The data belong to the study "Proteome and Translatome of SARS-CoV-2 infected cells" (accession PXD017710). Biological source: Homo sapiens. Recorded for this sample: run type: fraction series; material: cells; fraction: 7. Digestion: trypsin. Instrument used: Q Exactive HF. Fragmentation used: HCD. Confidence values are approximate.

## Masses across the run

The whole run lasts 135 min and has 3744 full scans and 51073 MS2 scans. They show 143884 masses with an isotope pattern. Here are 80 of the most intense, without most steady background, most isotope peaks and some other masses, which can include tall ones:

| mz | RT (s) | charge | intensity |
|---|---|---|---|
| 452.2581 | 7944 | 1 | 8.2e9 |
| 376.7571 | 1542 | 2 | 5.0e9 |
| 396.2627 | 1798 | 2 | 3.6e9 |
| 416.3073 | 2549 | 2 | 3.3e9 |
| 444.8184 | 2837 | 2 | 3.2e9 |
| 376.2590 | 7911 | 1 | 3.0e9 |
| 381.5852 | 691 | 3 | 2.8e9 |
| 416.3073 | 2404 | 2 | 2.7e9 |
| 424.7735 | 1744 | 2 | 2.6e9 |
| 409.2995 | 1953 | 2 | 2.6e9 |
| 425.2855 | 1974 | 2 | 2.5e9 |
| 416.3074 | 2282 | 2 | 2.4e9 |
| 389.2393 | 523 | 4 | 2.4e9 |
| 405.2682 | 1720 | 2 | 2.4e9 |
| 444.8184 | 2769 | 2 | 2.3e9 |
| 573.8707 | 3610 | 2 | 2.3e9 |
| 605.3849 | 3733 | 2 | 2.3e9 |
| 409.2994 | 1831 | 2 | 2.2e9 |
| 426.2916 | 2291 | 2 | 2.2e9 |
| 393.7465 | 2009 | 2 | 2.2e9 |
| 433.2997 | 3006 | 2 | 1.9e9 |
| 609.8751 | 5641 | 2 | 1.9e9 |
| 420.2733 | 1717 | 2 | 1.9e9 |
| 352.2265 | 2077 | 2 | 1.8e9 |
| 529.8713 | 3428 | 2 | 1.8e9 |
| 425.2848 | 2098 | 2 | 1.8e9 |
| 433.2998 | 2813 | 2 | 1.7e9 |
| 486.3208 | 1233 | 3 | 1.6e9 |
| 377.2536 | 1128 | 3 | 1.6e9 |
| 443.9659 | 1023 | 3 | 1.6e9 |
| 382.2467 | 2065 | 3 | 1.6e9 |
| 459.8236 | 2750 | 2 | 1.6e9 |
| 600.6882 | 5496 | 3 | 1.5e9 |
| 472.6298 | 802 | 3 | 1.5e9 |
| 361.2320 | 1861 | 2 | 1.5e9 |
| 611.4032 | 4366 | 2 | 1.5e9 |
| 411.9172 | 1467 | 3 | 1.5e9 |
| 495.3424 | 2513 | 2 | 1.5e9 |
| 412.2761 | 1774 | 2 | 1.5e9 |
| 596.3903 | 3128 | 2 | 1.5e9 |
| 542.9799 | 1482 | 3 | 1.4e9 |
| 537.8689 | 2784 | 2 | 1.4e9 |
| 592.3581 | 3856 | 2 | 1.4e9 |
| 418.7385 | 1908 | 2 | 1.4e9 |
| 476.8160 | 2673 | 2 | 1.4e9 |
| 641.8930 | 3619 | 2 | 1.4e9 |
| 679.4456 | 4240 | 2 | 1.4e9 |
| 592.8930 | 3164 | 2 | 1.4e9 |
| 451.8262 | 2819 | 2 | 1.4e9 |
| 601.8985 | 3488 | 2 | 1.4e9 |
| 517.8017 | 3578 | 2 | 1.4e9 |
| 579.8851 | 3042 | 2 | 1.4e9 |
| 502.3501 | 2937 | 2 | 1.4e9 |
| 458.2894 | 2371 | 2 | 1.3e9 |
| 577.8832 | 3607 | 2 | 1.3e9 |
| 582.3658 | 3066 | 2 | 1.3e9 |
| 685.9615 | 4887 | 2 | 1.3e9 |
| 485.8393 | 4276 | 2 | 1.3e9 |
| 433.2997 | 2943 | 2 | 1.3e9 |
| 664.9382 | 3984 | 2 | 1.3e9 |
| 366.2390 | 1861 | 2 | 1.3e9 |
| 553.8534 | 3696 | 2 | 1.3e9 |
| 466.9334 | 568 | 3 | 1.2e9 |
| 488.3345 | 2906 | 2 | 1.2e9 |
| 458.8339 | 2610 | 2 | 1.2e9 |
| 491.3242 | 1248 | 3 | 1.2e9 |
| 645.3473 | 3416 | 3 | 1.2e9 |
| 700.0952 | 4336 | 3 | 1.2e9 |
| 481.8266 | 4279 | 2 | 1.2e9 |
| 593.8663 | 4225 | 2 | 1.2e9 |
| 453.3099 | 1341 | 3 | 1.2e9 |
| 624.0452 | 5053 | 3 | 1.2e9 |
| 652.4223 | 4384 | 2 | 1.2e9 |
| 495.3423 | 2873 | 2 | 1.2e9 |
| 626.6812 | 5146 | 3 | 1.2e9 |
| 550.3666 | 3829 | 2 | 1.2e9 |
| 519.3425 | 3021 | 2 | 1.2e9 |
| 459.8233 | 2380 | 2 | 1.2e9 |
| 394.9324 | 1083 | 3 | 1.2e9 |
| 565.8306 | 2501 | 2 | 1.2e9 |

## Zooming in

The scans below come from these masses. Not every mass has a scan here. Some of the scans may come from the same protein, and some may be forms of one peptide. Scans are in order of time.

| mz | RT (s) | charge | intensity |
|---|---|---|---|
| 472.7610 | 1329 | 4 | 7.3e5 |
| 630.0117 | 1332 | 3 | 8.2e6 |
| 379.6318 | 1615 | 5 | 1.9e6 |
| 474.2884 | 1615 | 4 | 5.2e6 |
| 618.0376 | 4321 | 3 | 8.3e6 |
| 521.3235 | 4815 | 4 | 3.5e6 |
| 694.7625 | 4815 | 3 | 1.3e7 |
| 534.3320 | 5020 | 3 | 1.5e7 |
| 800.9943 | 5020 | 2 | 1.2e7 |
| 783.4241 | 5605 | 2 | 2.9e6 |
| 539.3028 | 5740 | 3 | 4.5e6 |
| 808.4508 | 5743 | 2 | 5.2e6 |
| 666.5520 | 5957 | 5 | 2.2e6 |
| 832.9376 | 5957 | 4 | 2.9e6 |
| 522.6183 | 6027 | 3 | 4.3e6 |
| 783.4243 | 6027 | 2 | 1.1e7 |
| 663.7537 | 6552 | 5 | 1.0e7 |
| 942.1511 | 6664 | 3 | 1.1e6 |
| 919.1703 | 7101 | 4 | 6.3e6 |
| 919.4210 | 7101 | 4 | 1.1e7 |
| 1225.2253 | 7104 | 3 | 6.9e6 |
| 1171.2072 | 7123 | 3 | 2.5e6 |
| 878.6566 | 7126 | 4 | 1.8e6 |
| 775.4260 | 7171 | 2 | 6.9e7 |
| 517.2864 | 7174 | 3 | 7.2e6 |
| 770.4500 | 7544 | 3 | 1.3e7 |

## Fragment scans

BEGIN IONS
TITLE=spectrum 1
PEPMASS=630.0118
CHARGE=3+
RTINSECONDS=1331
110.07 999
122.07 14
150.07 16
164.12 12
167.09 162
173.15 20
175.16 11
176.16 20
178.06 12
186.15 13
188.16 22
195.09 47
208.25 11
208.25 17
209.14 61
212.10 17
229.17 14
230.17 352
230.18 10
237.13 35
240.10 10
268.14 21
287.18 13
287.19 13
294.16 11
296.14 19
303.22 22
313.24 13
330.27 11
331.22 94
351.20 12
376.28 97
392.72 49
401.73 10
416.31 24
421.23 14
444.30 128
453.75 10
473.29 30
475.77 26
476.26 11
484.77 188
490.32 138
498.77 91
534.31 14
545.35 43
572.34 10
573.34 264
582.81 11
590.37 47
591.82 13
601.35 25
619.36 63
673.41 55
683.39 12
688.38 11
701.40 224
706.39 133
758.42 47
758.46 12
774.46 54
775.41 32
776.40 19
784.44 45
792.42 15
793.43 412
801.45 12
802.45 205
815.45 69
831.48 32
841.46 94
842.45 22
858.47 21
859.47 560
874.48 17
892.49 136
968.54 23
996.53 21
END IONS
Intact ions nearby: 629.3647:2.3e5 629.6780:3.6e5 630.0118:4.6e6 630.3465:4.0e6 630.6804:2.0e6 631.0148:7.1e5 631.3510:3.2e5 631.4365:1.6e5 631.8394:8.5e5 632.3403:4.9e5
Best candidate: (tmt)-TLEQTGHVSSENK(tmt)
Confidence: secure, 99%
Source protein: Ras GTPase-activating-like protein IQGAP2 (IQGAP2, Q13576)
Peak annotations: [(110.07, "imm(H)"), (859.47, "b6"), (793.43, "y5"), (230.17, "cleaved tag"), (573.34, "b3"), (701.40, "b4"), (802.45, "b5"), (167.09, "int. GH-28"), (490.32, "y2"), (892.49, "y6"), (706.39, "y4"), (444.30, "b2"), (376.28, "y1"), (841.46, "b6-18"), (331.22, "b1"), (498.77, "b7^2"), (619.36, "y3"), (209.14, "int. HV-28"), (673.41, "a4"), (774.46, "a5"), (195.09, "int. GH"), (784.44, "b5-18"), (545.35, "a3"), (237.13, "int. HV"), (775.41, "y5-18"), (831.48, "a6"), (473.29, "y2-17"), (601.35, "y3-18"), (416.31, "a2"), (968.54, "a7"), (303.22, "a1"), (842.45, "b6-17"), (996.53, "b7"), (776.40, "y5-17"), (296.14, "int. TGH"), (874.48, "y6-18"), (591.82, "b9^2"), (683.39, "b4-18"), (688.38, "y4-18"), (294.16, "int. GHV"), (582.81, "b9-18^2")]

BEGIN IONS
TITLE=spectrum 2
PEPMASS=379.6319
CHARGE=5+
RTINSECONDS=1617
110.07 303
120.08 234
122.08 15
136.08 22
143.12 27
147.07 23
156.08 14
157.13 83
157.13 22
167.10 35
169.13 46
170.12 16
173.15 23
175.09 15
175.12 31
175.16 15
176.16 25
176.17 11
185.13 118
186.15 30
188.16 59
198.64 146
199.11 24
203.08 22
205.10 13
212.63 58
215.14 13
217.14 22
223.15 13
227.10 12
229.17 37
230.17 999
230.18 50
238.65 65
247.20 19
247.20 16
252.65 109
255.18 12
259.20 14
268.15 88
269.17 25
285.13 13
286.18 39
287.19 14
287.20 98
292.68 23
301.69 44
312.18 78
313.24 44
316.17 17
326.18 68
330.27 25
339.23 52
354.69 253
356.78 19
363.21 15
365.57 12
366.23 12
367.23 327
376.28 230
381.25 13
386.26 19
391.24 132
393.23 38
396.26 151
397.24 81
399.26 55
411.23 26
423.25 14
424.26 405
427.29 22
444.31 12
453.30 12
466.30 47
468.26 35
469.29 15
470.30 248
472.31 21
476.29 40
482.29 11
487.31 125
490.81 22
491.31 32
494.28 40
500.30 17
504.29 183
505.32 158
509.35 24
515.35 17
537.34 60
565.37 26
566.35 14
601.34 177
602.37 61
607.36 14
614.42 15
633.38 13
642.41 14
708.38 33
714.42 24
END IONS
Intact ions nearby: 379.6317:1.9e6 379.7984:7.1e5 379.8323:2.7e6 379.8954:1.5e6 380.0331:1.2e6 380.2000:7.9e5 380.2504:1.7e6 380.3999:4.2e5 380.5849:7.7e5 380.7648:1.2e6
Best candidate: (tmt)-HHFGINK(tmt)PEK(tmt)
Confidence: secure, 99%
Source protein: Phosphatidylinositide phosphatase SAC2 (INPP5F, Q9Y2H2)
Peak annotations: [(230.17, "cleaved tag"), (367.23, "b1"), (110.07, "imm(H)"), (354.69, "b4^2"), (120.08, "imm(F)"), (376.28, "y1"), (504.29, "b2"), (505.32, "y2"), (487.31, "y2-18"), (252.65, "b2^2"), (326.18, "b3^2"), (602.37, "y3"), (537.34, "y5^2"), (339.23, "a1"), (301.69, "y3^2"), (476.29, "a2"), (468.26, "b6^2"), (708.38, "b4"), (411.23, "b5^2"), (292.68, "y3-18^2"), (642.41, "int. GINK(tmt)")]

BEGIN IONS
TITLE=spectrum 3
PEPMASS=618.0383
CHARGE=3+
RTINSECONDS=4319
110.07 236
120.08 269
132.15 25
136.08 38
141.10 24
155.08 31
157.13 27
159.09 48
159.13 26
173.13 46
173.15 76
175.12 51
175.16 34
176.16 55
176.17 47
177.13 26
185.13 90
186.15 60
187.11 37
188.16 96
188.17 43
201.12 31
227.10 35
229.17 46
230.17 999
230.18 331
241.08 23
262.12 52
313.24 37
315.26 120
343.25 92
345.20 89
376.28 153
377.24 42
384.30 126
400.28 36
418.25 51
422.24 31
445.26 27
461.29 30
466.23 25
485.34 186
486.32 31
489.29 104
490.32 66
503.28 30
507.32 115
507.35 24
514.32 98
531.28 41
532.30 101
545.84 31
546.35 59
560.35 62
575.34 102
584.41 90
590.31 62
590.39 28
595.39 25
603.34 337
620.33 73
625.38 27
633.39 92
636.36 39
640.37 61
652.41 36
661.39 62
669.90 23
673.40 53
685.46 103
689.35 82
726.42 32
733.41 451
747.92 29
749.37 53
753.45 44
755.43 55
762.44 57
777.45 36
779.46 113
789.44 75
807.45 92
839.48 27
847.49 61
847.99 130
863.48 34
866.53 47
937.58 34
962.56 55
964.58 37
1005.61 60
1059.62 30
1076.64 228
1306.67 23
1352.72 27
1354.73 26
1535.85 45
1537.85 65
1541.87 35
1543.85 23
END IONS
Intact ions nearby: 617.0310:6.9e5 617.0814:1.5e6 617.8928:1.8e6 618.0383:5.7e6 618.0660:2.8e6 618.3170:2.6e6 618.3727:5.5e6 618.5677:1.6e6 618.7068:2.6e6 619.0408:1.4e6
Best candidate: (tmt)-LGNFTK(tmt)PEMK(tmt)
Confidence: secure, 99%
Source protein: Phosphatidylinositide phosphatase SAC2 (INPP5F, Q9Y2H2)
Peak annotations: [(230.17, "cleaved tag"), (733.41, "y4"), (120.08, "imm(F)"), (376.28, "y1"), (315.26, "a1"), (507.32, "y2"), (514.32, "b3"), (633.39, "a4"), (343.25, "b1"), (560.35, "b6^2"), (661.39, "b4"), (762.44, "b5"), (755.43, "y9^2"), (673.40, "b8^2"), (636.36, "y3"), (400.28, "b2"), (486.32, "a3"), (545.84, "y5^2"), (669.90, "y7^2")]

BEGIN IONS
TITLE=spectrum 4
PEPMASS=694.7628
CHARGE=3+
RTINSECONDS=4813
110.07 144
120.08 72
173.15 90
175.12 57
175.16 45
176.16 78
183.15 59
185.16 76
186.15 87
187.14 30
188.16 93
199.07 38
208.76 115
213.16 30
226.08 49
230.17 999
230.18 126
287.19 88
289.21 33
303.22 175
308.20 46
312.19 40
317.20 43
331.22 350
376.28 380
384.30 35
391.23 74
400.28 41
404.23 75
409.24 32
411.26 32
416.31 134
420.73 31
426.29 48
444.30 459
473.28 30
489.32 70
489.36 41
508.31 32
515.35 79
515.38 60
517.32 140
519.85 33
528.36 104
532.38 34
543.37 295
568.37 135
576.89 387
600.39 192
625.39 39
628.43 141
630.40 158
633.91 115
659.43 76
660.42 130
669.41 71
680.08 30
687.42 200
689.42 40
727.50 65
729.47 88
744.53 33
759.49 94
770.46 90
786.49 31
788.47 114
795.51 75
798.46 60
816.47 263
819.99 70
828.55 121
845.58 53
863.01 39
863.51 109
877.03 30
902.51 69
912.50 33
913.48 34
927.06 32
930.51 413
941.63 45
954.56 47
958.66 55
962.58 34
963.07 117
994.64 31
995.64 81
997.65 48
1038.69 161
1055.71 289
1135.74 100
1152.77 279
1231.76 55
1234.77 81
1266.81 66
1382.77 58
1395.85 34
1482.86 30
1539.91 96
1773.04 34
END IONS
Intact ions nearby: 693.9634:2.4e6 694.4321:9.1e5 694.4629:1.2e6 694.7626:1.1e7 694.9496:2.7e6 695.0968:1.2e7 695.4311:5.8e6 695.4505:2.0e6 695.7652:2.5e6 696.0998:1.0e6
Best candidate: (tmt)-TLVGSENPPLTVIRK(tmt)
Confidence: secure, 99%
Source protein: Ras GTPase-activating-like protein IQGAP2 (IQGAP2, Q13576)
Peak annotations: [(230.17, "cleaved tag"), (444.30, "b2"), (930.51, "b7"), (576.89, "y8^2"), (376.28, "y1"), (331.22, "b1"), (543.37, "b3"), (1055.71, "y7"), (1152.77, "y8"), (816.47, "b6"), (687.42, "b5"), (600.39, "b4"), (303.22, "a1"), (1038.69, "y7-17"), (628.43, "y3-17"), (568.37, "y8-17^2"), (416.31, "a2"), (828.55, "y5-17"), (633.91, "y9^2"), (788.47, "a6"), (528.36, "y7^2"), (1135.74, "y8-17"), (1539.91, "y12"), (770.46, "y12^2"), (515.35, "y2-17"), (185.16, "int. LV-28"), (659.43, "a5"), (669.41, "b5-18"), (819.99, "y13^2"), (902.51, "a7"), (1266.81, "y9"), (727.50, "y4-17"), (515.38, "a3"), (798.46, "b6-18"), (958.66, "y6"), (845.58, "y5"), (426.29, "b2-18"), (308.20, "int. PPL"), (941.63, "y6-17"), (689.42, "y10-18^2"), (312.19, "int. PLT"), (625.39, "y9-17^2"), (913.48, "b7-17"), (1395.85, "y10"), (532.38, "y2"), (519.85, "y7-17^2"), (744.53, "y4"), (912.50, "b7-18"), (409.24, "int. PPLT"), (411.26, "int. PLTV"), (508.31, "int. PPLTV"), (213.16, "int. LV")]

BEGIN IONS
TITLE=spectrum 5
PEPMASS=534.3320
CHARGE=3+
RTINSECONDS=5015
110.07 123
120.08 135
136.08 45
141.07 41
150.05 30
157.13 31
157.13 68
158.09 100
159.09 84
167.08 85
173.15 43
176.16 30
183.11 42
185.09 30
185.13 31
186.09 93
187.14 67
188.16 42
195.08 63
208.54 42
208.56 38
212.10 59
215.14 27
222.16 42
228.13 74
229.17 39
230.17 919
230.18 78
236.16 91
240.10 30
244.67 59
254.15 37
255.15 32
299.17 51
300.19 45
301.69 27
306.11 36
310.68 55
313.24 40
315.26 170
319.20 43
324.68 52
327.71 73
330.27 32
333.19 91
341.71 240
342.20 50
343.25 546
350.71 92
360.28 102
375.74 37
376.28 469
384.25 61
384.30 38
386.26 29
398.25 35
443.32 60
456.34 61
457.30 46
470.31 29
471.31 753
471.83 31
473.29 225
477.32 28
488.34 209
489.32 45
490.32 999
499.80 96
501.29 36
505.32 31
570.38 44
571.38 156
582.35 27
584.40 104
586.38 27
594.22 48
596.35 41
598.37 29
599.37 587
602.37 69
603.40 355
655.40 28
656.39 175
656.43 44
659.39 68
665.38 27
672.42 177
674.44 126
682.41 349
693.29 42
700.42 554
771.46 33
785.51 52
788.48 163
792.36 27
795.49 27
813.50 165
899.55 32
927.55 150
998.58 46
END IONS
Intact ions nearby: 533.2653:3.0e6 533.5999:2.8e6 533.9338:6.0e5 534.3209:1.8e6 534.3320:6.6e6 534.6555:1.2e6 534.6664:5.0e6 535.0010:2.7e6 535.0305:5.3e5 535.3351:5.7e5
Best candidate: (tmt)-LQQTLNALNK(tmt)
Confidence: secure, 99%
Source protein: Ras GTPase-activating-like protein IQGAP2 (IQGAP2, Q13576)
Peak annotations: [(490.32, "y2"), (230.17, "cleaved tag"), (471.31, "b2"), (599.37, "b3"), (700.42, "b4"), (343.25, "b1"), (376.28, "y1"), (603.40, "y3"), (682.41, "b4-18"), (473.29, "y2-17"), (672.42, "a4"), (315.26, "a1"), (813.50, "b5"), (788.48, "y5"), (571.38, "a3"), (927.55, "b6"), (674.44, "y4"), (158.09, "int. NA-28"), (186.09, "int. NA"), (228.13, "int. LN"), (157.13, "int. AL-28"), (187.14, "int. TL-28"), (443.32, "a2"), (785.51, "a5"), (299.17, "int. LNA"), (998.58, "b7"), (656.43, "y4-18"), (771.46, "y5-17"), (899.55, "a6"), (185.13, "int. AL"), (215.14, "int. TL"), (586.38, "y3-17"), (582.35, "b3-17"), (795.49, "b5-18")]

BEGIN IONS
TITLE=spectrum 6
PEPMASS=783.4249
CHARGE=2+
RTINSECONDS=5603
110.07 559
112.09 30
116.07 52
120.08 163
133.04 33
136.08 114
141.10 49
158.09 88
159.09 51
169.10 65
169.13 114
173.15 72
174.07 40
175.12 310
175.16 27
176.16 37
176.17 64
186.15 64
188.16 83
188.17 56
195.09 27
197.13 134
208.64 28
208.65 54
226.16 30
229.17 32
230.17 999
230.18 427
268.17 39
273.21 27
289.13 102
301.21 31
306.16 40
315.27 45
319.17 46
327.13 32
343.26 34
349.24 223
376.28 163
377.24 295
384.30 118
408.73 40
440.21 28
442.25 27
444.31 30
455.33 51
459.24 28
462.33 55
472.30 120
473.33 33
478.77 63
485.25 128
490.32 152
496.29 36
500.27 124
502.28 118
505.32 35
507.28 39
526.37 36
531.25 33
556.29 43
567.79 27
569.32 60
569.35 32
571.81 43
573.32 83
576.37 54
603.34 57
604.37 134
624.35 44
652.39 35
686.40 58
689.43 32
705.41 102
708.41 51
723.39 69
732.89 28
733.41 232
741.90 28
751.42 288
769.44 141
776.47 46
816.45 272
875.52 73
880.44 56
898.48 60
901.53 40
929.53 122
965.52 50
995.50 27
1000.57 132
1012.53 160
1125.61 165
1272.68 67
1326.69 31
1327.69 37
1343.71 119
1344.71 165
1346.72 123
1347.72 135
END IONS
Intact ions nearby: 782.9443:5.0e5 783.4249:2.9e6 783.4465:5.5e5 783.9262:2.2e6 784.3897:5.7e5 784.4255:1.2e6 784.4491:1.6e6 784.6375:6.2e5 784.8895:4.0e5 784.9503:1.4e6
Best candidate: (tmt)-FLNEM(ox)IAPVMR
Confidence: secure, 99%
Source protein: Prenylcysteine oxidase 1 (PCYOX1, Q9UHG3)
Peak annotations: [(230.17, "cleaved tag"), (175.12, "y1"), (377.24, "b1"), (751.42, "prec-64^2"), (816.45, "b5-64"), (733.41, "b4"), (349.24, "a1"), (1125.61, "y10-64"), (120.08, "imm(F)"), (1012.53, "y9-64"), (490.32, "b2"), (769.44, "y7-64"), (604.37, "b3"), (1000.57, "b7-64"), (485.25, "y4-17"), (929.53, "b6-64"), (502.28, "y4"), (289.13, "y2-17"), (705.41, "a4"), (158.09, "y1-17"), (573.32, "y5"), (898.48, "y8-64"), (686.40, "y6"), (880.44, "b5"), (462.33, "a2"), (576.37, "a3"), (556.29, "y5-17"), (306.16, "y2"), (268.17, "int. APV"), (112.09, "imm(R-17)")]

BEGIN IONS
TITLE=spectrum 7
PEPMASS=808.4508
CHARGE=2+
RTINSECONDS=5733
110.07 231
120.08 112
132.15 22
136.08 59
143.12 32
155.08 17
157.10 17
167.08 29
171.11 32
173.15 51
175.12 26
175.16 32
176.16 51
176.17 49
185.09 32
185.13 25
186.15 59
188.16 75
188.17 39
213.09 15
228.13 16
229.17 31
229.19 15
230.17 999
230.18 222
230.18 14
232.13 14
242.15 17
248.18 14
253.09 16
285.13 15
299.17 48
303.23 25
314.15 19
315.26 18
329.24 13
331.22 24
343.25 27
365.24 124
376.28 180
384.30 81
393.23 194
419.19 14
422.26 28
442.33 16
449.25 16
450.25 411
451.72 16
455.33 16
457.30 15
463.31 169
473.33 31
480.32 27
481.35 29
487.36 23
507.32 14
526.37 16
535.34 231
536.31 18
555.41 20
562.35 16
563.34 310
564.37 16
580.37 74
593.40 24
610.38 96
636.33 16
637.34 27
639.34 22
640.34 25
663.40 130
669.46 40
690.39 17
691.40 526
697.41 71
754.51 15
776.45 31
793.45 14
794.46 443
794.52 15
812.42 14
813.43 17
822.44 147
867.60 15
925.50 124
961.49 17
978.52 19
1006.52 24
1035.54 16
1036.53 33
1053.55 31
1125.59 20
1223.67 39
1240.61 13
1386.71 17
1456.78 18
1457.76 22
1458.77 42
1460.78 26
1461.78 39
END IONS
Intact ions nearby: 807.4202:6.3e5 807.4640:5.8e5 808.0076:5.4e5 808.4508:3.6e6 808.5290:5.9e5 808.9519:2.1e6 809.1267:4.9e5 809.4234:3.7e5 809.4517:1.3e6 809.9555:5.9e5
Best candidate: (tmt)-YGIQMPSFSK(tmt)
Confidence: secure, 99%
Source protein: Ras GTPase-activating-like protein IQGAP2 (IQGAP2, Q13576)
Peak annotations: [(230.17, "cleaved tag"), (691.40, "b4"), (794.46, "y5"), (450.25, "b2"), (563.34, "b3"), (535.34, "a3"), (393.23, "b1"), (376.28, "y1"), (463.31, "y2"), (822.44, "b5"), (663.40, "a4"), (365.24, "a1"), (925.50, "y6"), (120.08, "imm(F)"), (610.38, "y3"), (697.41, "y4"), (136.08, "imm(Y)"), (299.17, "int. GIQ"), (1223.67, "y9"), (1036.53, "y7-17"), (171.11, "int. GI"), (185.09, "int. PS"), (143.12, "int. GI-28"), (1053.55, "y7"), (776.45, "y5-18"), (167.08, "int. PS-18"), (422.26, "a2"), (1006.52, "b7"), (978.52, "a7"), (242.15, "int. IQ"), (157.10, "int. PS-28"), (1035.54, "y7-18"), (419.19, "int. PSFS"), (1240.61, "b9")]

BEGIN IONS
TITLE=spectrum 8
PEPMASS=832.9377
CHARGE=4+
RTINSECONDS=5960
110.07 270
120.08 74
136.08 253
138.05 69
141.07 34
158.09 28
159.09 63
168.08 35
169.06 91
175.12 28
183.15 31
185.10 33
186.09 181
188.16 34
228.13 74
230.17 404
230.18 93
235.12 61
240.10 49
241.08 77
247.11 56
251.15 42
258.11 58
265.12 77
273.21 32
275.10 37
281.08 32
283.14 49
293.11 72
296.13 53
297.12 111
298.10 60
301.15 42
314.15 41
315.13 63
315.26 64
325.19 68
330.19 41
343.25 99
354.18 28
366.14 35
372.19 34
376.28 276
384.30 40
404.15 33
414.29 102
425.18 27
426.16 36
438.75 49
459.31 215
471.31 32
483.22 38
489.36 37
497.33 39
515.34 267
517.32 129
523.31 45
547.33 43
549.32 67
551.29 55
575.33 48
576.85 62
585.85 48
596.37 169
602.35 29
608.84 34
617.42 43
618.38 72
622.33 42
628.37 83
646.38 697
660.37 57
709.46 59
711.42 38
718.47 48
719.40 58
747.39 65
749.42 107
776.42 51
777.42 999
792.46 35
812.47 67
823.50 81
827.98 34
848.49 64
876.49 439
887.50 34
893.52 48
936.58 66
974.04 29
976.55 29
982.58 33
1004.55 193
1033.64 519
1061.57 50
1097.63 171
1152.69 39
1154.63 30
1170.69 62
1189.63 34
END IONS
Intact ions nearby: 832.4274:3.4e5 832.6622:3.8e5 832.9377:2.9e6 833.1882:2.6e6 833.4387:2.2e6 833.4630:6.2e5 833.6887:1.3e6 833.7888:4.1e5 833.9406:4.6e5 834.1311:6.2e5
Best candidate: (tmt)-LATMMVQGQEYEAGGSVIHPLNLHM(ox)K(tmt)
Confidence: secure, 99%
Source protein: Prenylcysteine oxidase 1 (PCYOX1, Q9UHG3)
Peak annotations: [(777.42, "b5"), (646.38, "b4"), (1033.64, "y7-64"), (876.49, "b6"), (230.17, "cleaved tag"), (376.28, "y1"), (110.07, "imm(H)"), (515.34, "b3"), (136.08, "imm(Y)"), (459.31, "y2-64"), (1004.55, "b7"), (186.09, "int. QG"), (1097.63, "y7"), (596.37, "y3-64"), (517.32, "y7-64^2"), (297.12, "int. GQE-18"), (749.42, "a5"), (414.29, "b2"), (343.25, "b1"), (628.37, "b4-18"), (823.50, "y5-64"), (265.12, "int. EY-28"), (228.13, "int. VQ"), (618.38, "a4"), (293.11, "int. EY"), (325.19, "int. PLN"), (549.32, "y7^2"), (936.58, "y6-64"), (315.26, "a1"), (848.49, "a6"), (315.13, "int. GQE"), (1170.69, "y8-64"), (235.12, "int. HP"), (709.46, "y4-64"), (258.11, "int. QE"), (660.37, "y3"), (1061.57, "b8"), (240.10, "int. QE-18"), (575.33, "int. PLNLH"), (523.31, "y2"), (251.15, "int. IH"), (301.15, "int. GGSV"), (314.15, "int. QGQ"), (497.33, "b3-18"), (275.10, "int. EY-18"), (1189.63, "b9"), (887.50, "y5"), (976.55, "a7"), (158.09, "int. QG-28")]

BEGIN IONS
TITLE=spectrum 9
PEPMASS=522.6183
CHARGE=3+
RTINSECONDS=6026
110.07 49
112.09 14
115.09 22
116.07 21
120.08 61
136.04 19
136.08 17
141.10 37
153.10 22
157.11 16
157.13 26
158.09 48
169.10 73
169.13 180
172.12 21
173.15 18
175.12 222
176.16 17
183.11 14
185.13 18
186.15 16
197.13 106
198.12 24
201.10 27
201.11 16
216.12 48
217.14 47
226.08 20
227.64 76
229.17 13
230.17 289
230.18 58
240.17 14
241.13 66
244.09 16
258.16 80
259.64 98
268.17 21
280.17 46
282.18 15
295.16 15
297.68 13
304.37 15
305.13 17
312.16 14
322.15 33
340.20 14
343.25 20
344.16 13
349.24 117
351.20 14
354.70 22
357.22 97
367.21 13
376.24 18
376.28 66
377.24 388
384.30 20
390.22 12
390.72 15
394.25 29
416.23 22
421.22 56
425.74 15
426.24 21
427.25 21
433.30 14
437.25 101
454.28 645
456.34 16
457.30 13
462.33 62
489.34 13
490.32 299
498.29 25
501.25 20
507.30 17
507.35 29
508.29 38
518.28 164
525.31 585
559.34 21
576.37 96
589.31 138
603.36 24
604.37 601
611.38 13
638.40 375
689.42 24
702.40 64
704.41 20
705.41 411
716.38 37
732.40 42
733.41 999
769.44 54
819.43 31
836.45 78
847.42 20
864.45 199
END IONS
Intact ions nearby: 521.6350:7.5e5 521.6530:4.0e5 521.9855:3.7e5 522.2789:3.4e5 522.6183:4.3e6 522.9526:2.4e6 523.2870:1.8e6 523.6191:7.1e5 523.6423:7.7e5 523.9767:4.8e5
Same neutral mass as scan 6, at another charge, but 7 min later. A modification may sit on another residue here, which would move the fragments between the two sites. Recurring here: scan 6's b1, b2, b3, b4 and y1.
Best candidate: (tmt)-FLNEMIAPVM(ox)R
Confidence: secure, 99%
Source protein: Prenylcysteine oxidase 1 (PCYOX1, Q9UHG3)
Peak annotations: [(733.41, "b4"), (454.28, "y4-64"), (604.37, "b3"), (525.31, "y5-64"), (705.41, "a4"), (377.24, "b1"), (638.40, "y6-64"), (490.32, "b2"), (230.17, "cleaved tag"), (175.12, "y1"), (864.45, "b5"), (169.13, "int. PV-28"), (518.28, "y4"), (589.31, "y5"), (349.24, "a1"), (197.13, "int. PV"), (259.64, "y4^2"), (357.22, "y3-64"), (576.37, "a3"), (258.16, "y2-64"), (836.45, "a5"), (227.64, "y4-64^2"), (169.10, "int. AP"), (702.40, "y6"), (462.33, "a2"), (120.08, "imm(F)"), (421.22, "y3"), (769.44, "y7-64"), (158.09, "y1-17"), (716.38, "b4-17"), (141.10, "int. AP-28"), (322.15, "y2"), (157.13, "int. IA-28"), (268.17, "int. APV"), (501.25, "y4-17"), (226.08, "int. NE-18"), (847.42, "b5-17"), (185.13, "int. IA"), (305.13, "y2-17"), (244.09, "int. NE"), (157.11, "y1-18"), (282.18, "int. IAP"), (295.16, "y5^2"), (112.09, "imm(R-17)"), (344.16, "int. PVM(ox)")]

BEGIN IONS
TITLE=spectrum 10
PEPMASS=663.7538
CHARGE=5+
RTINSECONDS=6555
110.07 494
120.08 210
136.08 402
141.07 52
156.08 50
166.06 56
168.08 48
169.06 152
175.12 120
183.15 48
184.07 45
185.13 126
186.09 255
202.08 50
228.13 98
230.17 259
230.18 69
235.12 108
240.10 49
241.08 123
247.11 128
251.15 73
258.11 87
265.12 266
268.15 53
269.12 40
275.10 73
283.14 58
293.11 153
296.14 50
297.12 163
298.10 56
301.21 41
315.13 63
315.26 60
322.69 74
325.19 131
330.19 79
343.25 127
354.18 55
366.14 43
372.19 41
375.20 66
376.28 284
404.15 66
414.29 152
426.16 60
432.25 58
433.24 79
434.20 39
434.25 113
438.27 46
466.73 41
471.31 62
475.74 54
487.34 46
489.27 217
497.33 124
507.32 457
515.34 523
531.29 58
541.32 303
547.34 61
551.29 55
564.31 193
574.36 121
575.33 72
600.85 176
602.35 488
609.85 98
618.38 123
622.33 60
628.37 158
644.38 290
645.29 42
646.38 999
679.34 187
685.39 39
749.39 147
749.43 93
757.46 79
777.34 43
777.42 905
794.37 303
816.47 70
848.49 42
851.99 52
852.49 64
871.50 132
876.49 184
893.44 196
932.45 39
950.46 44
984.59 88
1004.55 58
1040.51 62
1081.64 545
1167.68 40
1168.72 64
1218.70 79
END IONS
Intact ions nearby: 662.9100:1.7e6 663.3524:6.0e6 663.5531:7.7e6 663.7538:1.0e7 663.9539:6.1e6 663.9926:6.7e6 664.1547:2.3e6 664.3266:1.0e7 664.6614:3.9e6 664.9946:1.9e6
Best candidate: (tmt)-LATMMVQGQEYEAGGSVIHPLNLHMK(tmt) with an M+2 precursor
Confidence: secure, 99%
Source protein: Prenylcysteine oxidase 1 (PCYOX1, Q9UHG3)
Peak annotations: [(646.38, "b4"), (777.42, "b5"), (1081.64, "y7"), (515.34, "b3"), (110.07, "imm(H)"), (507.32, "y2"), (136.08, "imm(Y)"), (541.32, "y7^2"), (644.38, "y3"), (376.28, "y1"), (265.12, "int. EY-28"), (230.17, "cleaved tag"), (186.09, "int. QG"), (876.49, "b6"), (297.12, "int. GQE-18"), (628.37, "b4-18"), (293.11, "int. EY"), (414.29, "b2"), (871.50, "y5"), (325.19, "int. PLN"), (343.25, "b1"), (497.33, "b3-18"), (618.38, "a4"), (235.12, "int. HP"), (228.13, "int. VQ"), (609.85, "y8^2"), (749.43, "a5"), (984.59, "y6"), (258.11, "int. QE"), (1218.70, "y8"), (757.46, "y4"), (322.69, "y3^2"), (251.15, "int. IH"), (275.10, "int. EY-18"), (575.33, "int. PLNLH"), (816.47, "y13^2"), (852.49, "y14^2 13C"), (315.13, "int. GQE"), (315.26, "a1"), (1004.55, "b7"), (851.99, "y14^2"), (202.08, "int. GGS"), (240.10, "int. QE-18"), (438.27, "int. PLNL"), (487.34, "a3"), (184.07, "int. GGS-18"), (848.49, "a6")]

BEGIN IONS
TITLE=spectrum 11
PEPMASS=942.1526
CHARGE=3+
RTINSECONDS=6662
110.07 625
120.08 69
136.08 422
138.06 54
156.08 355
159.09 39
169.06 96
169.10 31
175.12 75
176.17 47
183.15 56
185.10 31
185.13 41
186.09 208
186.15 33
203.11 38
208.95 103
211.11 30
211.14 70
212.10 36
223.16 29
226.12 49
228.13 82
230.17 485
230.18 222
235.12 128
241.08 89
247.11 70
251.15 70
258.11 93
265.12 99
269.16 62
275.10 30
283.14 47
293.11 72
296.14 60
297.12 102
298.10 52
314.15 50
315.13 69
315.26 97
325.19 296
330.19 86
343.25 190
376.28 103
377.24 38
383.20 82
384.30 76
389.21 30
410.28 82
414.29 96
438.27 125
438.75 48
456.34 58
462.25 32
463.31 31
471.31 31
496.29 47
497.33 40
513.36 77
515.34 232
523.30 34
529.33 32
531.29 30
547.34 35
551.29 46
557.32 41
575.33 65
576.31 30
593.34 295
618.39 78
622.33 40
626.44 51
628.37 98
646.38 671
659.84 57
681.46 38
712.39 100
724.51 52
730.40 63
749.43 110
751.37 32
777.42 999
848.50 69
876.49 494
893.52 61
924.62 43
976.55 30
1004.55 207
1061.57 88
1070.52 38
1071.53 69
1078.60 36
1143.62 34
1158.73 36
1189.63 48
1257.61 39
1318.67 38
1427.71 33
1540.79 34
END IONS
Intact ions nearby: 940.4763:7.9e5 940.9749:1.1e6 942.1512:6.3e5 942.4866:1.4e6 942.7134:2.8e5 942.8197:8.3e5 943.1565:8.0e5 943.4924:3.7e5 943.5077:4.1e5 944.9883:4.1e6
Relative to scan 8, this peptide measures about 504.29 Da lighter. Shared peaks include that scan's b2, b3, b4, b5, b6, b7, b8 and b9. Moved by the same mass: scan 8's y3 to 156.08 (y1 here), y5 to 383.20 (y3 here), y7 to 593.34 (y5 here).
Best candidate: (tmt)-LATMMVQGQEYEAGGSVIHPLNLH
Confidence: secure, 99%
Source protein: Prenylcysteine oxidase 1 (PCYOX1, Q9UHG3)
Peak annotations: [(777.42, "b5"), (646.38, "b4"), (110.07, "imm(H)"), (876.49, "b6"), (230.17, "cleaved tag"), (136.08, "imm(Y)"), (156.08, "y1"), (325.19, "int. PLN"), (593.34, "y5"), (515.34, "b3"), (186.09, "int. QG"), (1004.55, "b7"), (343.25, "b1"), (235.12, "int. HP"), (438.27, "int. PLNL"), (749.43, "a5"), (297.12, "int. GQE-18"), (265.12, "int. EY-28"), (628.37, "b4-18"), (315.26, "a1"), (414.29, "b2"), (258.11, "int. QE"), (1061.57, "b8"), (228.13, "int. VQ"), (383.20, "y3"), (618.39, "a4"), (293.11, "int. EY"), (211.14, "int. PL"), (251.15, "y2-18"), (848.50, "a6"), (315.13, "int. GQE"), (730.40, "y6"), (269.16, "y2"), (183.15, "int. PL-28"), (314.15, "int. QGQ"), (1189.63, "b9"), (496.29, "y4"), (497.33, "b3-18"), (1318.67, "b10"), (1143.62, "y11"), (462.25, "int. HPLN"), (275.10, "int. EY-18"), (576.31, "y5-17"), (976.55, "a7")]

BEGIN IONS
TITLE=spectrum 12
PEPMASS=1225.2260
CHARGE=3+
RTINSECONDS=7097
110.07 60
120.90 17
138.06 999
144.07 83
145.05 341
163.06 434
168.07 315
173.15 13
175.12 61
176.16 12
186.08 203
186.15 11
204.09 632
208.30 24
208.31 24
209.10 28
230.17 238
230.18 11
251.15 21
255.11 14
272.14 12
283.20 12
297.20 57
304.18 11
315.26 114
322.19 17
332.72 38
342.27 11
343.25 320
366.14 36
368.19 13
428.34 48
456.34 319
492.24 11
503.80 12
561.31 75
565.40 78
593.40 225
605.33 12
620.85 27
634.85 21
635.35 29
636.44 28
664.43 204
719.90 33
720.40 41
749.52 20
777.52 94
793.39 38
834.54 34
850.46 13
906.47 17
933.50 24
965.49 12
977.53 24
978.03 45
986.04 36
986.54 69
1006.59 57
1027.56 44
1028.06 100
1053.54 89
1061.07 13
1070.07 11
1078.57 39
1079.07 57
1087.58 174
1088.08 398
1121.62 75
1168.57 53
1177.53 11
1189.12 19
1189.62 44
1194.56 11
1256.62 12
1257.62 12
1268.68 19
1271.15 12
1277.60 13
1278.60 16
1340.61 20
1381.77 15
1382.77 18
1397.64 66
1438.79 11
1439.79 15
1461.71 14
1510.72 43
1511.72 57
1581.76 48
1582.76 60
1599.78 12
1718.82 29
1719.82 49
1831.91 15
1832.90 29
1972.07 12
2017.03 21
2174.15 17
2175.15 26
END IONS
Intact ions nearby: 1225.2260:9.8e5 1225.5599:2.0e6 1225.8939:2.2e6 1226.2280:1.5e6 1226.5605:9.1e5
Best candidate: (tmt)-LLHALGGDDFLGMLN(HexNAc2Hex8)R
Confidence: probable, 90%
Source protein: Prenylcysteine oxidase 1 (PCYOX1, Q9UHG3)
Peak annotations: [(138.06, "HexNAc fragment"), (204.09, "HexNAc"), (1088.08, "Y1^2 13C"), (343.25, "b1"), (456.34, "b2"), (168.07, "HexNAc-2H2O"), (230.17, "cleaved tag"), (593.40, "b3"), (664.43, "b4"), (186.08, "HexNAc-H2O"), (1087.58, "Y1^2"), (315.26, "a1"), (777.52, "b5"), (144.07, "HexNAc fragment"), (565.40, "a3"), (561.31, "b9^2"), (1121.62, "b9"), (986.54, "Y0^2 13C"), (175.12, "y1"), (110.07, "imm(H)"), (1006.59, "b8"), (297.20, "b3^2"), (428.34, "a2"), (1189.62, "Y2^2 13C"), (720.40, "b12^2 13C"), (332.72, "b4^2"), (366.14, "HexHexNAc"), (986.04, "Y0^2"), (834.54, "b6"), (719.90, "b12^2"), (635.35, "b10^2 13C"), (209.10, "int. HA"), (636.44, "a4"), (2175.15, "Y1 13C"), (251.15, "int. LH"), (634.85, "b10^2"), (749.52, "a5"), (1268.68, "b10"), (1189.12, "Y2^2"), (1382.77, "b11 13C"), (2174.15, "Y1"), (322.19, "int. LHA"), (1381.77, "b11"), (1439.79, "b12 13C"), (850.46, "y7"), (503.80, "b8^2"), (272.14, "y2-17"), (965.49, "y8"), (1194.56, "y11"), (1438.79, "b12"), (1177.53, "y11-17")]

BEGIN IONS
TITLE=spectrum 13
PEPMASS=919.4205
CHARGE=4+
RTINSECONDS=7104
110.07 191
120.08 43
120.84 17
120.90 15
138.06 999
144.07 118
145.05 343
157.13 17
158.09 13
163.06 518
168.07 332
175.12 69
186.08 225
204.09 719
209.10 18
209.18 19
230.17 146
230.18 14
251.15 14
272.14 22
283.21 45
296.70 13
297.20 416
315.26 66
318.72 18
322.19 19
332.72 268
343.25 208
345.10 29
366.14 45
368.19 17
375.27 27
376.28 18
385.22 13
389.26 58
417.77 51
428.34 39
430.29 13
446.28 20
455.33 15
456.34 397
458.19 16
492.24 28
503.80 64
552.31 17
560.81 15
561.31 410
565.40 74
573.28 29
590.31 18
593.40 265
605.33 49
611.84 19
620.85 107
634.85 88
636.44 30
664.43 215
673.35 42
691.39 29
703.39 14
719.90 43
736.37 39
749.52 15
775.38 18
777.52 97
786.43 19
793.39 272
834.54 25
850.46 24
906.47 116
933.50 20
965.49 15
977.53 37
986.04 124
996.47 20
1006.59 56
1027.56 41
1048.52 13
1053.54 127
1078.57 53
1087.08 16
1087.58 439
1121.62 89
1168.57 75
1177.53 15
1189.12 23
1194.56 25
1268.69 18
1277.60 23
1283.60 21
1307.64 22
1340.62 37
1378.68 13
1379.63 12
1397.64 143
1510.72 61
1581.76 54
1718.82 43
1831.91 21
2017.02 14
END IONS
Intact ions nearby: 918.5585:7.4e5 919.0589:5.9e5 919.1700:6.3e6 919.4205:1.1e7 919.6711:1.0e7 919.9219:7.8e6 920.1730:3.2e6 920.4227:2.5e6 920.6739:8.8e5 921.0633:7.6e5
Best candidate: (tmt)-LLHALGGDDFLGMLN(HexNAc2Hex8)R with an M+1 precursor
Confidence: probable, 90%
Source protein: Prenylcysteine oxidase 1 (PCYOX1, Q9UHG3)
Peak annotations: [(138.06, "HexNAc fragment"), (204.09, "HexNAc"), (1087.58, "Y1^2"), (297.20, "b3^2"), (561.31, "b9^2"), (456.34, "b2"), (168.07, "HexNAc-2H2O"), (332.72, "b4^2"), (593.40, "b3"), (186.08, "HexNAc-H2O"), (664.43, "b4"), (343.25, "b1"), (110.07, "imm(H)"), (230.17, "cleaved tag"), (986.04, "Y0^2"), (144.07, "HexNAc fragment"), (777.52, "b5"), (1121.62, "b9"), (634.85, "b10^2"), (565.40, "a3"), (175.12, "y1"), (315.26, "a1"), (503.80, "b8^2"), (389.26, "b5^2"), (1006.59, "b8"), (417.77, "b6^2"), (366.14, "HexHexNAc"), (719.90, "b12^2"), (120.08, "imm(F)"), (428.34, "a2"), (636.44, "a4"), (573.28, "y5-17"), (691.39, "b11^2"), (345.10, "int. GGDD"), (1194.56, "y11"), (834.54, "b6"), (850.46, "y7"), (1189.12, "Y2^2"), (272.14, "y2-17"), (1307.64, "y12"), (446.28, "b7^2"), (322.19, "int. LHA"), (590.31, "y5"), (209.10, "int. HA"), (1268.69, "b10"), (552.31, "b9-18^2"), (749.52, "a5"), (965.49, "y8"), (1177.53, "y11-17"), (251.15, "int. LH"), (703.39, "y6"), (385.22, "y3-17"), (158.09, "y1-17"), (1378.68, "y13")]

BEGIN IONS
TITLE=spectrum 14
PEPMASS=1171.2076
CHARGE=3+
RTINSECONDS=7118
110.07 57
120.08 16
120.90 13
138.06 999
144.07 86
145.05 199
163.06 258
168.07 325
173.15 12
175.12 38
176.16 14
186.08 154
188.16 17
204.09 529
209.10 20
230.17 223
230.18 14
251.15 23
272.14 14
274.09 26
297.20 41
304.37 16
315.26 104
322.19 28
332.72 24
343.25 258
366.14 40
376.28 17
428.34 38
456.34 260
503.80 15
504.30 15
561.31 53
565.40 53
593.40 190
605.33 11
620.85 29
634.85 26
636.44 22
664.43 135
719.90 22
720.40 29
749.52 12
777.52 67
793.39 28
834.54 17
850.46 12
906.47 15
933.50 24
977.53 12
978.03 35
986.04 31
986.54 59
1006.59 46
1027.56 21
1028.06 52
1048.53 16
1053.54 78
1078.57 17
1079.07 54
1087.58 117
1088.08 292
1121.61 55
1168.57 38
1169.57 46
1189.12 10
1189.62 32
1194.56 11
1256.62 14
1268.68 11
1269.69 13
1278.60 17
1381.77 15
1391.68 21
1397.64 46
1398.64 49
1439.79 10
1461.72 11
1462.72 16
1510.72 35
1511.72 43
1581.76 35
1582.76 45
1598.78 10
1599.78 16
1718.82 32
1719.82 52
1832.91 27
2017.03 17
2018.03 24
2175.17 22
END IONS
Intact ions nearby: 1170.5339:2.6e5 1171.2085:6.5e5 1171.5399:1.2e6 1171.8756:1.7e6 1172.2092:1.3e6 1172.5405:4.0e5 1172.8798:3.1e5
Best candidate: (tmt)-LLHALGGDDFLGMLN(HexNAc2Hex7)R
Confidence: probable, 90%
Source protein: Prenylcysteine oxidase 1 (PCYOX1, Q9UHG3)
Peak annotations: [(138.06, "HexNAc fragment"), (204.09, "HexNAc"), (168.07, "HexNAc-2H2O"), (1088.08, "Y1^2 13C"), (456.34, "b2"), (343.25, "b1"), (230.17, "cleaved tag"), (593.40, "b3"), (186.08, "HexNAc-H2O"), (664.43, "b4"), (1087.58, "Y1^2"), (315.26, "a1"), (144.07, "HexNAc fragment"), (777.52, "b5"), (986.54, "Y0^2 13C"), (110.07, "imm(H)"), (1121.61, "b9"), (565.40, "a3"), (561.31, "b9^2"), (1006.59, "b8"), (297.20, "b3^2"), (366.14, "HexHexNAc"), (175.12, "y1"), (428.34, "a2"), (986.04, "Y0^2"), (720.40, "b12^2 13C"), (322.19, "int. LHA"), (634.85, "b10^2"), (332.72, "b4^2"), (251.15, "int. LH"), (636.44, "a4"), (719.90, "b12^2"), (209.10, "int. HA"), (834.54, "b6"), (120.08, "imm(F)"), (1381.77, "b11"), (504.30, "b8^2 13C"), (503.80, "b8^2"), (272.14, "y2-17"), (1269.69, "b10 13C"), (850.46, "y7"), (749.52, "a5"), (1194.56, "y11"), (1268.68, "b10"), (1189.12, "Y2^2")]

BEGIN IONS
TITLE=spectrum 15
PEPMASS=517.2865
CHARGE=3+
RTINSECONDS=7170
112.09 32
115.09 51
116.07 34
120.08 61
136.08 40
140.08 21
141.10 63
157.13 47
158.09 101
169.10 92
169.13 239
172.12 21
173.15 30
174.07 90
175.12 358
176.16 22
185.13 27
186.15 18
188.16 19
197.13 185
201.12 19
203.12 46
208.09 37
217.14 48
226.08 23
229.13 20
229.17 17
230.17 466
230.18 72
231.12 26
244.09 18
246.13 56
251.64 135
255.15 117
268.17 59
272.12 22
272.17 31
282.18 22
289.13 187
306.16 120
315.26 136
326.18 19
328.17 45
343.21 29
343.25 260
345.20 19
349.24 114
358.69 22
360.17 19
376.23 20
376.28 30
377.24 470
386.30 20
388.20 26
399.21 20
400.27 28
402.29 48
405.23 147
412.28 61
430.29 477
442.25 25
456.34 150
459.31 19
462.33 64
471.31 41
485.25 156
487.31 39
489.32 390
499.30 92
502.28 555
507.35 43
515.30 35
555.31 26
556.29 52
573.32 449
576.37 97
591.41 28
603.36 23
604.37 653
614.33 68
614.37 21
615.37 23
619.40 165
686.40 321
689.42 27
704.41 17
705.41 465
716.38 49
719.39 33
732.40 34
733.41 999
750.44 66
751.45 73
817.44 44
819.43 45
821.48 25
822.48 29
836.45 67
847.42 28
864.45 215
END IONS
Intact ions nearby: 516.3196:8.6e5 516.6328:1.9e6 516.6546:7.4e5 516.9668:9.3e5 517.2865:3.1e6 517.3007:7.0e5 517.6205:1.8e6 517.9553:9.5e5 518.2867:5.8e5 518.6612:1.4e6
Against scan 9, this peptide measures about 16.00 Da lighter. The peaks in common include that scan's b1, b3, b4, b5 and y1. Moved by the same mass, divided by the ion's charge: that scan's y2 to 306.16, y3 to 405.23, y4 to 502.28, y4^2 to 251.64, y5 to 573.32.
Best candidate: (tmt)-FLNEMIAPVMR
Confidence: secure, 99%
Source protein: Prenylcysteine oxidase 1 (PCYOX1, Q9UHG3)
Peak annotations: [(733.41, "b4"), (604.37, "b3"), (502.28, "y4"), (377.24, "b1"), (230.17, "cleaved tag"), (705.41, "a4"), (573.32, "y5"), (175.12, "y1"), (686.40, "y6"), (169.13, "int. PV-28"), (864.45, "b5"), (289.13, "y2-17"), (197.13, "int. PV"), (485.25, "y4-17"), (405.23, "y3"), (251.64, "y4^2"), (306.16, "y2"), (349.24, "a1"), (158.09, "y1-17"), (576.37, "a3"), (169.10, "int. AP"), (836.45, "a5"), (462.33, "a2"), (141.10, "int. AP-28"), (120.08, "imm(F)"), (268.17, "int. APV"), (556.29, "y5-17"), (716.38, "b4-17"), (157.13, "int. IA-28"), (203.12, "int. VM-28"), (328.17, "int. PVM"), (817.44, "y7"), (112.09, "imm(R-17)"), (847.42, "b5-17"), (185.13, "int. IA"), (388.20, "y3-17"), (231.12, "int. VM"), (226.08, "int. NE-18"), (282.18, "int. IAP"), (399.21, "int. APVM"), (244.09, "int. NE")]
Probably co-isolated: (tmt)-LLYMAIDGVAPR (3+), giving y2 272.17, y3 343.21, b2 456.34, y5 499.30, y6 614.33, b3 619.40, b4 750.44, b5 821.48

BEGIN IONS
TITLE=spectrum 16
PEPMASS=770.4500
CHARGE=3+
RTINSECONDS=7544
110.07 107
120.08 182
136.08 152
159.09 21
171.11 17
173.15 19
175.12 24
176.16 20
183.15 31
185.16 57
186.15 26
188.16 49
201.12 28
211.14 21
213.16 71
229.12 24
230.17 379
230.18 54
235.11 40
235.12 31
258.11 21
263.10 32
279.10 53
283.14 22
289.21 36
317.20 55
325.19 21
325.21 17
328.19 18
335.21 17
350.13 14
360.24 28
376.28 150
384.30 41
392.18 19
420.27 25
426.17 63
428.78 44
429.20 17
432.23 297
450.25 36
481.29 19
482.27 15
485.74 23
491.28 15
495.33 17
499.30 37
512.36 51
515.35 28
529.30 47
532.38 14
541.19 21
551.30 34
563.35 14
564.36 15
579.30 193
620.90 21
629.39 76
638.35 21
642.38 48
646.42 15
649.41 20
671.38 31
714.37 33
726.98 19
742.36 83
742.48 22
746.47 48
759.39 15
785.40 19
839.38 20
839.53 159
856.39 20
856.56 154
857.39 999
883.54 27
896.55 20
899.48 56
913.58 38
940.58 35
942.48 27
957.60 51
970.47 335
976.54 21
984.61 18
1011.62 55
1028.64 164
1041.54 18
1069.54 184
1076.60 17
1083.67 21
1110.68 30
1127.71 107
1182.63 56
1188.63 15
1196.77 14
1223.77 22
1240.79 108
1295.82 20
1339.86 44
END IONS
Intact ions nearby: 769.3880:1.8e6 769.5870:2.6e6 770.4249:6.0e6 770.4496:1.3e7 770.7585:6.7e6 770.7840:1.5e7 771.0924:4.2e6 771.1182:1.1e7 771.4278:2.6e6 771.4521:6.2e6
Best candidate: (tmt)-SDFYDIVLVATPLNRK(tmt)
Confidence: secure, 99%
Source protein: Prenylcysteine oxidase 1 (PCYOX1, Q9UHG3)
Peak annotations: [(857.39, "b5"), (230.17, "cleaved tag"), (970.47, "b6"), (432.23, "b2"), (579.30, "b3"), (1069.54, "b7"), (120.08, "imm(F)"), (1028.64, "y7"), (839.53, "y5-17"), (856.56, "y5"), (136.08, "imm(Y)"), (376.28, "y1"), (1240.79, "y9"), (1127.71, "y8"), (742.36, "b4"), (629.39, "y3-17"), (213.16, "int. IV"), (426.17, "int. DFY"), (185.16, "int. IV-28"), (1182.63, "b8"), (1011.62, "y7-17"), (317.20, "b1"), (279.10, "int. YD"), (957.60, "y6"), (1339.86, "y10"), (428.78, "y5^2"), (235.11, "int. DF-28"), (289.21, "a1"), (940.58, "y6-17"), (551.30, "a3"), (714.37, "a4"), (263.10, "int. DF"), (183.15, "int. PL-28"), (1110.68, "y8-17"), (201.12, "int. DI-28"), (515.35, "y2-17"), (942.48, "a6"), (420.27, "y5-17^2"), (229.12, "int. DI"), (742.48, "y4-17"), (1223.77, "y9-17"), (211.14, "int. PL"), (325.19, "int. PLN"), (541.19, "int. DFYD"), (620.90, "y9^2"), (839.38, "b5-18"), (481.29, "int. PLNR"), (392.18, "int. YDI"), (726.98, "y11^2"), (328.19, "int. DIV"), (1041.54, "a7"), (171.11, "int. VA"), (646.42, "y3"), (564.36, "y8^2"), (532.38, "y2")]

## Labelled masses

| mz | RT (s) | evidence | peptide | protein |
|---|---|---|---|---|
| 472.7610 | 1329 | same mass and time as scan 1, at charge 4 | (tmt)-TLEQTGHVSSENK(tmt) | IQGAP2 |
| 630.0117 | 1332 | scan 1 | (tmt)-TLEQTGHVSSENK(tmt) | IQGAP2 |
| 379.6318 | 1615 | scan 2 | (tmt)-HHFGINK(tmt)PEK(tmt) | INPP5F |
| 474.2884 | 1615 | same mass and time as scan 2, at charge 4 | (tmt)-HHFGINK(tmt)PEK(tmt) | INPP5F |
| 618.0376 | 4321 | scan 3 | (tmt)-LGNFTK(tmt)PEMK(tmt) | INPP5F |
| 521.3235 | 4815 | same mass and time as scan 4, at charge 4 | (tmt)-TLVGSENPPLTVIRK(tmt) | IQGAP2 |
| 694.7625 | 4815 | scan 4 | (tmt)-TLVGSENPPLTVIRK(tmt) | IQGAP2 |
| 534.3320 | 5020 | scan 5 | (tmt)-LQQTLNALNK(tmt) | IQGAP2 |
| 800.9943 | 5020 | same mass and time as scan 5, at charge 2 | (tmt)-LQQTLNALNK(tmt) | IQGAP2 |
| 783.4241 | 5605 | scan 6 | (tmt)-FLNEM(ox)IAPVMR | PCYOX1 |
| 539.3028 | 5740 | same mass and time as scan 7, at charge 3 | (tmt)-YGIQMPSFSK(tmt) | IQGAP2 |
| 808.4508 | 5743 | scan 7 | (tmt)-YGIQMPSFSK(tmt) | IQGAP2 |
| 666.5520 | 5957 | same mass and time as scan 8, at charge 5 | (tmt)-LATMMVQGQEYEAGGSVIHPLNLHM(ox)K(tmt) | PCYOX1 |
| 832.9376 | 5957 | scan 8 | (tmt)-LATMMVQGQEYEAGGSVIHPLNLHM(ox)K(tmt) | PCYOX1 |
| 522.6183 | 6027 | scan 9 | (tmt)-FLNEMIAPVM(ox)R | PCYOX1 |
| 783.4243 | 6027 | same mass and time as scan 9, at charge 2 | (tmt)-FLNEMIAPVM(ox)R | PCYOX1 |
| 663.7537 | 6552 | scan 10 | (tmt)-LATMMVQGQEYEAGGSVIHPLNLHMK(tmt) with an M+2 precursor | PCYOX1 |
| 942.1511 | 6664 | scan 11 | (tmt)-LATMMVQGQEYEAGGSVIHPLNLH | PCYOX1 |
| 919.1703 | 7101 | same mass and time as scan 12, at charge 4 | (tmt)-LLHALGGDDFLGMLN(HexNAc2Hex8)R | PCYOX1 |
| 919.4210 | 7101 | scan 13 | (tmt)-LLHALGGDDFLGMLN(HexNAc2Hex8)R with an M+1 precursor | PCYOX1 |
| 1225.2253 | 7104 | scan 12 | (tmt)-LLHALGGDDFLGMLN(HexNAc2Hex8)R | PCYOX1 |
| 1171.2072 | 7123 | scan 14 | (tmt)-LLHALGGDDFLGMLN(HexNAc2Hex7)R | PCYOX1 |
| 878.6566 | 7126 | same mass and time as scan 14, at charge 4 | (tmt)-LLHALGGDDFLGMLN(HexNAc2Hex7)R | PCYOX1 |
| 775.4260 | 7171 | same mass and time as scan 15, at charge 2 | (tmt)-FLNEMIAPVMR | PCYOX1 |
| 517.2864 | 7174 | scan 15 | (tmt)-FLNEMIAPVMR | PCYOX1 |
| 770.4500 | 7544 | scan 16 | (tmt)-SDFYDIVLVATPLNRK(tmt) | PCYOX1 |

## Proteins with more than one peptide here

- Scans 1, 4, 5 and 7: 4 peptides of Ras GTPase-activating-like protein IQGAP2 (IQGAP2, Q13576). These scans cover residues 189-198, 772-786, 1380-1392 and 1421-1430 of its 1575 residues.
- Scans 2 and 3: 2 peptides of Phosphatidylinositide phosphatase SAC2 (INPP5F, Q9Y2H2). These scans cover residues 110-119 and 803-812 of its 1132 residues.
- Scans 6, 8, 9, 10, 11, 12, 13, 14, 15 and 16: 5 peptides of Prenylcysteine oxidase 1 (PCYOX1, Q9UHG3). These scans cover residues 75-100, 182-197, 212-222 and 305-320 of its 505 residues.